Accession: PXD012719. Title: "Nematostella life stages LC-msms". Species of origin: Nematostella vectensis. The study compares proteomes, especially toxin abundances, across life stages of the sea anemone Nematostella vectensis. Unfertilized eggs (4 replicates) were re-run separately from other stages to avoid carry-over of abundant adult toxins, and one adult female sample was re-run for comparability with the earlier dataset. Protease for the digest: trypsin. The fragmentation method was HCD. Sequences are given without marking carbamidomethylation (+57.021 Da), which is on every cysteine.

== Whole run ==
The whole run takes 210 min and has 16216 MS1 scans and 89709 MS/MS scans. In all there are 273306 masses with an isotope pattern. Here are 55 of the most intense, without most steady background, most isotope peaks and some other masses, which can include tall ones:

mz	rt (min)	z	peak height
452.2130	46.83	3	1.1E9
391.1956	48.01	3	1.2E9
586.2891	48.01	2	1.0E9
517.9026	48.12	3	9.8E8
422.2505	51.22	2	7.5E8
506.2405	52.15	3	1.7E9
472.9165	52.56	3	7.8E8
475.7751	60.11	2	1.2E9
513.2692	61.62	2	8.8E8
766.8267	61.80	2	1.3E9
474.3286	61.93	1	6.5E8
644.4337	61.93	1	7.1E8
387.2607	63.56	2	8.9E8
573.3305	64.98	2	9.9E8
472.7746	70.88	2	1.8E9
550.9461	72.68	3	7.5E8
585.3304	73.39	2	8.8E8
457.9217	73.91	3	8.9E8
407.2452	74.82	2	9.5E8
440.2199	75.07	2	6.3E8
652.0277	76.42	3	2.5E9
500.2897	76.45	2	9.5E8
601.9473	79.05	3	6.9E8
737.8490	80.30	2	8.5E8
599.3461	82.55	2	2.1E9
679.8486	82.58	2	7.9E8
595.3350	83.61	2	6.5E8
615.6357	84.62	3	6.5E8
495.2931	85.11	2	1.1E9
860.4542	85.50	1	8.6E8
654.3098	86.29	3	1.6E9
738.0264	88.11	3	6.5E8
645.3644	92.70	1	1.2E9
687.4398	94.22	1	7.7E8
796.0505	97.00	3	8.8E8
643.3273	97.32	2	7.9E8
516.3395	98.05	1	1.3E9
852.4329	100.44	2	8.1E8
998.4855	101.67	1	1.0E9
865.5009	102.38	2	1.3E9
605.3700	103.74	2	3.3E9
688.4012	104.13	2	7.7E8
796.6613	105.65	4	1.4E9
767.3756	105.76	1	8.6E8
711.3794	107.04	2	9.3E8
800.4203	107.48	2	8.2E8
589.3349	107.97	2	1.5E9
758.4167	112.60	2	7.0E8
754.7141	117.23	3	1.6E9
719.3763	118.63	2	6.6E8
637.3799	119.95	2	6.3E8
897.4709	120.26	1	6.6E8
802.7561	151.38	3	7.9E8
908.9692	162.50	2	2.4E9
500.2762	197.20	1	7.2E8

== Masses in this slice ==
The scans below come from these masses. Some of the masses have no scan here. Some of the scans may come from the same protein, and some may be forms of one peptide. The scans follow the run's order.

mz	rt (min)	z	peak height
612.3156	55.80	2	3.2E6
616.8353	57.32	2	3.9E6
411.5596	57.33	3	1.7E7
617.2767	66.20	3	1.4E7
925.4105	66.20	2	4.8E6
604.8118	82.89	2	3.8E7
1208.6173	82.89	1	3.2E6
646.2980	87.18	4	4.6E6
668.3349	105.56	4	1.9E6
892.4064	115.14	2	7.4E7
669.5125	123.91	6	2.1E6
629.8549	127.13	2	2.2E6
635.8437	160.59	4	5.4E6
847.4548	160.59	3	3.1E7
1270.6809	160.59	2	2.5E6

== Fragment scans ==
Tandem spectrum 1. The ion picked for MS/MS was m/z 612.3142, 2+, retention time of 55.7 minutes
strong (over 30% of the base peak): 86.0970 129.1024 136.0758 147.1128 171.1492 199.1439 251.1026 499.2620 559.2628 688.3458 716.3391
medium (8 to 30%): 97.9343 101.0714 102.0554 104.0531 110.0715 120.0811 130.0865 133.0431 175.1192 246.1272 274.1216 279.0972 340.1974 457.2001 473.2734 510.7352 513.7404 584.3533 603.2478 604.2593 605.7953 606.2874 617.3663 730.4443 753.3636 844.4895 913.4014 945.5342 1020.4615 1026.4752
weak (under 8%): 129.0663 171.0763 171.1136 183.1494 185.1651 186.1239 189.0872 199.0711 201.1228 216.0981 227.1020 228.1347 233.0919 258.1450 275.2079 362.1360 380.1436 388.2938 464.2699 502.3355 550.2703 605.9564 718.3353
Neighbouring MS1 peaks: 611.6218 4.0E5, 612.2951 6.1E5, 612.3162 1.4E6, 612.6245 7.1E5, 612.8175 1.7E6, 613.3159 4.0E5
Interpreted peaks: y1 +K 147.1128, y2 +K 275.2079, y3 +L 388.2938, y4 +N 502.3355, y5 +D 617.3663, y6 +L 730.4443, y7 +N 844.4895, y8 +T 945.5342, y8++ 473.2734, b2 +DY 279.0972, b3 +T 380.1436, y1-H2O 129.1024, y1-NH3 130.0865, y8-H2O++ 464.2699, b3-H2O 362.1360, a2 251.1026, immonium L/I 86.0970, immonium Y 136.0758
Putative IDs: {"DYTNLDNLKK": "99%"}

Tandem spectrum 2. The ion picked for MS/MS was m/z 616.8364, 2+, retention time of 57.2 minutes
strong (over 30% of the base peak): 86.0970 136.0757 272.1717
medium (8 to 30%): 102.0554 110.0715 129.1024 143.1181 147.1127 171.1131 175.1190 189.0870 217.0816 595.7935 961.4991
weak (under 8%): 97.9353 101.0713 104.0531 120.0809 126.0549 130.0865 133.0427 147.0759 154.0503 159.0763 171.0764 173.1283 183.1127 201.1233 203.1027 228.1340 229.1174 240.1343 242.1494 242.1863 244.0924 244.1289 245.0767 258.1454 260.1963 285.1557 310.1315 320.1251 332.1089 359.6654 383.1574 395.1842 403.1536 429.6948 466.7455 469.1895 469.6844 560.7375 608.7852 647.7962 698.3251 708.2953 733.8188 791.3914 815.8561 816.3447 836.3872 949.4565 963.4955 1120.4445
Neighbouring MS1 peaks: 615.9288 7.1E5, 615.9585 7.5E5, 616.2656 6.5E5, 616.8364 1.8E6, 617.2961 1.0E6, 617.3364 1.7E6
Interpreted peaks: y1 +R 175.1190, y2 +P 272.1717, b2 +AV 171.1131, b3 +A 242.1494, b9 961.4991, a2 143.1181, AS internal 159.0763, EK-H2O internal 240.1343, KD internal 244.1289, EK internal 258.1454, immonium L/I 86.0970, immonium E 102.0554, immonium F 120.0809
Putative IDs: {"AVASFLEKDPR": "90%"}

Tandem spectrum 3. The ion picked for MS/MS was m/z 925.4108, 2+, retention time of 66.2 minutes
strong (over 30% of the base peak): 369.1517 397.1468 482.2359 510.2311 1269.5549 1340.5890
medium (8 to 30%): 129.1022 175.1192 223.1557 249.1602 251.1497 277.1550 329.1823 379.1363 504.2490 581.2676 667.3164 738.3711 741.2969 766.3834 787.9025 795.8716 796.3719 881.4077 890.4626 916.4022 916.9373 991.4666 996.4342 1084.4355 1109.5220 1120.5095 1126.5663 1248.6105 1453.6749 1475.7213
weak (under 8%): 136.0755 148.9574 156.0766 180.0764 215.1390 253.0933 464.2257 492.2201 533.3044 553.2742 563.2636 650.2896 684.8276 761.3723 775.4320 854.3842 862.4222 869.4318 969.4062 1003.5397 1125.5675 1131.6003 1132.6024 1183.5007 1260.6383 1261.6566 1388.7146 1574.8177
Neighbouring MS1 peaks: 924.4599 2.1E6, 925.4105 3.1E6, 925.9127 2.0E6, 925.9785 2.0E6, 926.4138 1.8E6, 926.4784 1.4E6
Interpreted peaks: y1 +R 175.1192, y5 504.2490, y6 +Y 667.3164, y7 +V 766.3834, y8 +D 881.4077, y9 +D 996.4342, y10 +I 1109.5220, y11 +C 1269.5549, y12 +A 1340.5890, y13 +I 1453.6749, y14++ +H 795.8716, b4 397.1468, b5 +I 510.2311, b6 +A 581.2676, b7 +C 741.2969, b8 +I 854.3842, b9 +D 969.4062, b10 +D 1084.4355, b11 +V 1183.5007, y6-NH3 650.2896, b4-H2O 379.1363, b5-H2O 492.2201, b6-H2O 563.2636, a4 369.1517, a5 482.2359, a6 553.2742, precursor-H2O++ 916.4022, HI-CO internal 223.1557, HI internal 251.1497, DH internal 253.0933, immonium Y 136.0755, y14++ 13C 796.3719
Putative IDs: {"SGDHIACIDDVYGGTNR": "99%"}

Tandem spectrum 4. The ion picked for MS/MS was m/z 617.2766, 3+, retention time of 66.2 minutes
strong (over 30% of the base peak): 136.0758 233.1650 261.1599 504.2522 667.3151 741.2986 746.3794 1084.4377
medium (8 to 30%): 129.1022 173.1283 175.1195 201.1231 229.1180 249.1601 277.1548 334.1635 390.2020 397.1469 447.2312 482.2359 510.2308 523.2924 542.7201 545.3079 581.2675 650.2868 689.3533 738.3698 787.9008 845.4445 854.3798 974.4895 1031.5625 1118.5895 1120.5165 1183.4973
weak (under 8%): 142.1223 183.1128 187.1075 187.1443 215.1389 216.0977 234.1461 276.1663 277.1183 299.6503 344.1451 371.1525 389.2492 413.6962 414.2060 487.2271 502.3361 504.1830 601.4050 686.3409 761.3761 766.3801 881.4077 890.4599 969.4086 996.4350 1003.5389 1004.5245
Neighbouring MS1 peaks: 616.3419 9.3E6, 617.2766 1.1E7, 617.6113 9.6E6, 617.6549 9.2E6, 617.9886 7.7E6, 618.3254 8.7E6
Same neutral mass as scan 3, in a different charge state and at about the same time. The peaks in common include scan 3's b10, b11, y1, y5, y6, y7, y8 and y9.
Interpreted peaks: y1 +R 175.1195, y4 +GTN 447.2312, y5 +G 504.2522, y6 +Y 667.3151, y6++ 334.1635, y7 +V 766.3801, y8 +D 881.4077, y9 +D 996.4350, b4 397.1469, b5 +I 510.2308, b6 +A 581.2675, b7 +C 741.2986, b7++ 371.1525, b8 +I 854.3798, b9 +D 969.4086, b10 +D 1084.4377, b10++ 542.7201, b11 +V 1183.4973, y5-NH3 487.2271, y6-NH3 650.2868, a5 482.2359, ID-CO internal 201.1231, TN internal 216.0977, ID internal 229.1180, IDD internal 344.1451, immonium Y 136.0758
Putative IDs: {"SGDHIACIDDVYGGTNR": "99%"}

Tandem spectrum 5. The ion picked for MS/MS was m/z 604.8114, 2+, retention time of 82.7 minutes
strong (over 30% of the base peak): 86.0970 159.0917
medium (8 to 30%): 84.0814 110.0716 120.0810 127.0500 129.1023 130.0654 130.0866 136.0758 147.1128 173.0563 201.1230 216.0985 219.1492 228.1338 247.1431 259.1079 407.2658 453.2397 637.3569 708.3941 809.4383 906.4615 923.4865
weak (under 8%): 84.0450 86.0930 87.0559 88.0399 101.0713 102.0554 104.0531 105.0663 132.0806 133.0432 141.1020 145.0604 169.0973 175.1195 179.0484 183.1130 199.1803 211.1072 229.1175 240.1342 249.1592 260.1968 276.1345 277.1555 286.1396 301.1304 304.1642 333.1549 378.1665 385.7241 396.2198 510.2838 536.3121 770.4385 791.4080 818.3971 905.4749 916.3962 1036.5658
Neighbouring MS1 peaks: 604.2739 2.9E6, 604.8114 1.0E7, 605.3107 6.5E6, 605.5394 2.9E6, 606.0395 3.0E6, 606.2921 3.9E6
Interpreted peaks: y1 +K 147.1128, y2 +L 260.1968, y3 +F 407.2658, y4 +E 536.3121, y5 +T 637.3569, y6 +A 708.3941, y7 +T 809.4383, y8 +N 923.4865, y9 +L 1036.5658, b2 +GD 173.0563, b3 +L 286.1396, y1-H2O 129.1023, y1-NH3 130.0866, y7-H2O++ 396.2198, y8-H2O 905.4749, y8-NH3 906.4615, y8-H2O++ 453.2397, a2 145.0604, DL-CO internal 201.1230, NT internal 216.0985, LN internal 228.1338, DL internal 229.1175, TEF internal 378.1665, immonium E-H2O 84.0450, immonium K-NH3 84.0814, immonium L/I 86.0970, immonium N 87.0559, immonium D 88.0399, immonium E 102.0554, immonium F 120.0810
Putative IDs: {"GDLNTATEFLK": "99%"}

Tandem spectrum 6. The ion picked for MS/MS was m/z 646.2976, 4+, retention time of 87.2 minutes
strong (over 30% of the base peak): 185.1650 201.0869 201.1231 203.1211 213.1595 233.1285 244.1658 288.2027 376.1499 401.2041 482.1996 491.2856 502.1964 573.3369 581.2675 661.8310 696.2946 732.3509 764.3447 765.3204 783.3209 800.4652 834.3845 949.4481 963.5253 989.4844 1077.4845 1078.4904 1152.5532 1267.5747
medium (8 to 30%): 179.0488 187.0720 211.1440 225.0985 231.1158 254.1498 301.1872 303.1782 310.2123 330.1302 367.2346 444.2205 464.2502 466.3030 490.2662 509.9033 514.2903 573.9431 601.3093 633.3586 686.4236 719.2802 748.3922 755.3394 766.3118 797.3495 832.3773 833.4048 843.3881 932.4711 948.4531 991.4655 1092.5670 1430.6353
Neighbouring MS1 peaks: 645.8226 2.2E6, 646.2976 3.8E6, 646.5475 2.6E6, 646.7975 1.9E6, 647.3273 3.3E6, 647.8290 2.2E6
Interpreted peaks: y2 +PK 244.1658, y3 +G 301.1872, y4 +Y 464.2502, y5 +H 601.3093, y6 +M 732.3509, y8 +SI 932.4711, y9 +G 989.4844, y10 +Y 1152.5532, y11 +D 1267.5747, y12 +Y 1430.6353, y13++ +P 764.3447, y13+++ 509.9033, y15++ +GT 843.3881, b2 +HS 225.0985, b5 +AGE 482.1996, b6 +V 581.2675, b7 +D 696.2946, b8 +S 783.3209, y13-H2O++ 755.3394, y15-H2O++ 834.3845, b8-H2O 765.3204, PYD internal 376.1499
Putative IDs: {"HSAGEVDSLGTPYDYGSIMHYGPK selected as M+1": "99%"}

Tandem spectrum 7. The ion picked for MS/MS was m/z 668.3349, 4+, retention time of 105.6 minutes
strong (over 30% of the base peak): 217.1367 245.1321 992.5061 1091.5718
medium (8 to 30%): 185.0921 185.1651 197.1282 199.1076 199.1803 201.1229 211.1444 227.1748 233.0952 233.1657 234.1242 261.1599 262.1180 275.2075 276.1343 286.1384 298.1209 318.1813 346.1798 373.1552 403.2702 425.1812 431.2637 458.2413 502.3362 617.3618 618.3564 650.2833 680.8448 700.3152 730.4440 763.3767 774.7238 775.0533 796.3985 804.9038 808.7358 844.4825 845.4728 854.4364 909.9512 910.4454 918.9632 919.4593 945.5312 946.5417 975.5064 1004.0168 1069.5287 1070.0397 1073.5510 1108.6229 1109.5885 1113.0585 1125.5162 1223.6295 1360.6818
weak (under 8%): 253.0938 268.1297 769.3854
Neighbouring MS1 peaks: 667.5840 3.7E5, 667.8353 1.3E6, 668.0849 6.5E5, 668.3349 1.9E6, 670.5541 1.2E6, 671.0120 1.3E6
Interpreted peaks: y2 +KK 275.2075, y4 +NL 502.3362, y5 +D 617.3618, y6 +L 730.4440, y7 +N 844.4825, y8 +T 945.5312, y10 +DY 1223.6295, y11 +H 1360.6818, y11++ 680.8448, y13++ +TF 804.9038, y14++ +V 854.4364, y15++ +E 918.9632, y16++ +I 975.5064, y17++ +G 1004.0168, y18++ +M 1069.5287, y19++ +S 1113.0585, y20+++ +P 774.7238, b2 +IM 245.1321, b3 +T 346.1798, y9-NH3 1091.5718, y13-NH3++ 796.3985, y15-H2O++ 909.9512, y15-NH3++ 910.4454, b7-H2O 700.3152, a2 217.1367, a3 318.1813, PS internal 185.0921, TP internal 199.1076, VT internal 201.1229, MT internal 233.0952, HD internal 253.0938, TPS-H2O internal 268.1297, TPS internal 286.1384, PSMG internal 373.1552, y20+++ 13C 775.0533, y15++ 13C 919.4593, y8 13C 946.5417, y18++ 13C 1070.0397
Putative IDs: {"IMTPSMGIEVTFHDYTNLDNLKK selected as M+3": "99%"}

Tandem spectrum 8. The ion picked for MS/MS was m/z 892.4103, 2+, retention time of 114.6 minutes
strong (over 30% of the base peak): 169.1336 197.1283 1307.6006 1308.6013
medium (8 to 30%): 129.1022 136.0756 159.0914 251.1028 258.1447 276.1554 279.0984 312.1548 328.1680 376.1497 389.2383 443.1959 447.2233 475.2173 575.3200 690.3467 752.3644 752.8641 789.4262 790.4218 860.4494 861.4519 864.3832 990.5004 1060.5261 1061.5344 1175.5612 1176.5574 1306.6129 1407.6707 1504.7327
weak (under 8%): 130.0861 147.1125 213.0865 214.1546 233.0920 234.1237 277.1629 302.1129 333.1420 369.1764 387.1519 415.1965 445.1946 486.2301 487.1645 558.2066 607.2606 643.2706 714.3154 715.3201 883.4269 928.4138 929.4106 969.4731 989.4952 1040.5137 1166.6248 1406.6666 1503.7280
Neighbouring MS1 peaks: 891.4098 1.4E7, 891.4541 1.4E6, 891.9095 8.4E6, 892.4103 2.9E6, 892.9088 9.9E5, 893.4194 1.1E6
Interpreted peaks: y1 +K 147.1125, y2 +E 276.1554, y3 +I 389.2383, y4 +W 575.3200, y5 +D 690.3467, y6 +V 789.4262, y7 +A 860.4494, y8 +E 989.4952, y9 +A 1060.5261, y10 +D 1175.5612, y11 +M 1306.6129, b2 +YD 279.0984, b3 +P 376.1497, b4 +V 475.2173, y1-H2O 129.1022, y1-NH3 130.0861, y2-H2O 258.1447, a2 251.1028, a4 447.2233, DPV internal 312.1548, PVM internal 328.1680, DAEA internal 387.1519, DWI internal 415.1965, DPVM internal 443.1959, immonium Y 136.0756, immonium W 159.0914, y7 13C 861.4519, y8 13C 990.5004, y9 13C 1061.5344, y10 13C 1176.5574
Putative IDs: {"YDPVMDAEAVDWIEK selected as M+3": "99%"}

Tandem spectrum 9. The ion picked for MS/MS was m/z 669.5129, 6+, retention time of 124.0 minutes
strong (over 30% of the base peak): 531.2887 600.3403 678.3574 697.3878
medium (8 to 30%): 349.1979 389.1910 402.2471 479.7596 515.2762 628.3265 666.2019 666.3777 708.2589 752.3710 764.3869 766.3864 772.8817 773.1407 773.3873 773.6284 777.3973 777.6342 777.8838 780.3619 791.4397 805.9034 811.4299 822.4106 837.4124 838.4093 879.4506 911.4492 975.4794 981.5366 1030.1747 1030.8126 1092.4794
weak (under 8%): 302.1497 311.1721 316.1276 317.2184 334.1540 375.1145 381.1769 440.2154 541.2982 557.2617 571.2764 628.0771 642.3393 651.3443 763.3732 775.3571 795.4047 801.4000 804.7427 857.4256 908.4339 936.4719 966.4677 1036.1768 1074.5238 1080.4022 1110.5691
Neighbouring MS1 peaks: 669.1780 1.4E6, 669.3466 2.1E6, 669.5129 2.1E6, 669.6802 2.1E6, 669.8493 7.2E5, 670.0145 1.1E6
Interpreted peaks: y3 +NIR 402.2471, y4 +E 531.2887, y5 +F 678.3574, y6 +L 791.4397, b6 651.3443, b9++ +LGH 479.7596, b10++ +A 515.2762, b27+++ 1036.1768
Putative IDs: {"GTIIHELGHALGFFHEQTRPDRDDYVTILFENIR selected as M+2": "90%"}

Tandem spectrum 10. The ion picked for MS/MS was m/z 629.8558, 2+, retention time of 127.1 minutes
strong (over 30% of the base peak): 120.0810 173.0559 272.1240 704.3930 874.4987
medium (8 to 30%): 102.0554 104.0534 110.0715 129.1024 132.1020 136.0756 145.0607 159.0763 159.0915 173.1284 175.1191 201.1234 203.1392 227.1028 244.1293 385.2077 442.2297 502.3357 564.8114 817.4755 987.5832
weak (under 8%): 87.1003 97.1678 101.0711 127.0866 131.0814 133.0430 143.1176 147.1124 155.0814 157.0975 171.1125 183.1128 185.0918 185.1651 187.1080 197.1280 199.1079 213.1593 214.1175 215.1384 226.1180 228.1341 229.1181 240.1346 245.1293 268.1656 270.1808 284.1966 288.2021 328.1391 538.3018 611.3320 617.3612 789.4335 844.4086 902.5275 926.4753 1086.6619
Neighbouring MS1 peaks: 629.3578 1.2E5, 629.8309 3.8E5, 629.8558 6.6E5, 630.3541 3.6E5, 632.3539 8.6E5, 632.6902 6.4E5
Interpreted peaks: y1 +R 175.1191, y2 +I 288.2021, y4 +TL 502.3357, y5 +D 617.3612, y6 +S 704.3930, y7 +I 817.4755, y8 +G 874.4987, y9 +L 987.5832, b1 +(carb)-E 173.0559, b2 +V 272.1240, b3 +L 385.2077, b4 +G 442.2297, a1 145.0607, a2 244.1293, LG-CO internal 143.1176, LG internal 171.1125, IS-CO internal 173.1284, IS-H2O internal 183.1128, VL-CO internal 185.1651, TL-H2O internal 197.1280, IS internal 201.1234, VL internal 213.1593, TL internal 215.1384, VLG internal 270.1808, LGI internal 284.1966, immonium E 102.0554
Putative IDs: {"(carb)-EVLGISDTLIR": "90%"}

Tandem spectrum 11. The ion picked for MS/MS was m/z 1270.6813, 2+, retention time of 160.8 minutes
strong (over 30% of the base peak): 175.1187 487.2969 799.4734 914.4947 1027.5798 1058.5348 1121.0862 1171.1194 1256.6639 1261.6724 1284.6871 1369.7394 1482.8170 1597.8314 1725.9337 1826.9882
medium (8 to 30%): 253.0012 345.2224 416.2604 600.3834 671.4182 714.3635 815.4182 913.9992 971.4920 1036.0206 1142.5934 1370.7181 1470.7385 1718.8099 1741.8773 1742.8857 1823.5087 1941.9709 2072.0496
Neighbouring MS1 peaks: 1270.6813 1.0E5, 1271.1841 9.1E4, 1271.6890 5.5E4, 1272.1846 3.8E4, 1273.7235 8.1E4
Interpreted peaks: y1 +R 175.1187, y3 +AV 345.2224, y4 +A 416.2604, y5 +A 487.2969, y6 +L 600.3834, y7 +A 671.4182, y8 +Q 799.4734, y9 +D 914.4947, y10 +L 1027.5798, y12 +ND 1256.6639, y13 +I 1369.7394, y14 +L 1482.8170, y15 +D 1597.8314, y16 +K 1725.9337, y17 +T 1826.9882, y17++ 913.9992, y19++ +ED 1036.0206, y21++ +GL 1121.0862, b7 714.3635, b8 +T 815.4182, b10 +KD 1058.5348, b12 +LI 1284.6871, b16 1741.8773, precursor-H2O++ 1261.6724, b16 13C 1742.8857
Putative IDs: {"LSVGLEDTKDLINDLDQALAAAVR": "99%"}

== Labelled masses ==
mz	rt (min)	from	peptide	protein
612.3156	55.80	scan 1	DYTNLDNLKK	cystathionine gamma-lyase (A7S143)
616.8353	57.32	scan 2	AVASFLEKDPR	cystathionine gamma-lyase (A7S143)
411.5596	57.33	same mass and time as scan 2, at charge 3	AVASFLEKDPR	cystathionine gamma-lyase (A7S143)
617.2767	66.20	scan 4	SGDHIACIDDVYGGTNR	cystathionine gamma-lyase (A7S143)
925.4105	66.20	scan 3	SGDHIACIDDVYGGTNR	cystathionine gamma-lyase (A7S143)
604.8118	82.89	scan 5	GDLNTATEFLK	cystathionine gamma-lyase (A7S143)
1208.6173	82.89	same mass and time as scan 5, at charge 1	GDLNTATEFLK	cystathionine gamma-lyase (A7S143)
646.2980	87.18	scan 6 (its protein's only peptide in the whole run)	HSAGEVDSLGTPYDYGSIMHYGPK selected as M+1	Metalloendopeptidase (A7S1T1) (rests on one peptide)
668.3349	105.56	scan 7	IMTPSMGIEVTFHDYTNLDNLKK selected as M+3	cystathionine gamma-lyase (A7S143)
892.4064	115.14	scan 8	YDPVMDAEAVDWIEK selected as M+3	Transgelin (A7T059)
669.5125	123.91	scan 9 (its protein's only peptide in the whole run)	GTIIHELGHALGFFHEQTRPDRDDYVTILFENIR selected as M+2	Metalloendopeptidase (A7S1T1) (rests on one peptide)
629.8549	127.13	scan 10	(carb)-EVLGISDTLIR	cystathionine gamma-lyase (A7S143)
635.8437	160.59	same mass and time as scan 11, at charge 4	LSVGLEDTKDLINDLDQALAAAVR	cystathionine gamma-lyase (A7S143)
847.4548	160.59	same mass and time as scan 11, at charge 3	LSVGLEDTKDLINDLDQALAAAVR	cystathionine gamma-lyase (A7S143)
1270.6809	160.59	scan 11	LSVGLEDTKDLINDLDQALAAAVR	cystathionine gamma-lyase (A7S143)

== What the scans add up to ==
- Scans 1, 2, 3, 4, 5, 7, 10 and 11: 7 peptides of cystathionine gamma-lyase (NEMVEDRAFT_v1g184363, A7S143). These scans cover residues 100-116, 121-143, 273-283, 318-328 and 363-397 of its 400 residues.
- Scans 6 and 9: 2 peptides of Metalloendopeptidase (NEMVEDRAFT_v1g63052, A7S1T1). These scans cover residues 92-125 and 135-158 of its 199 residues.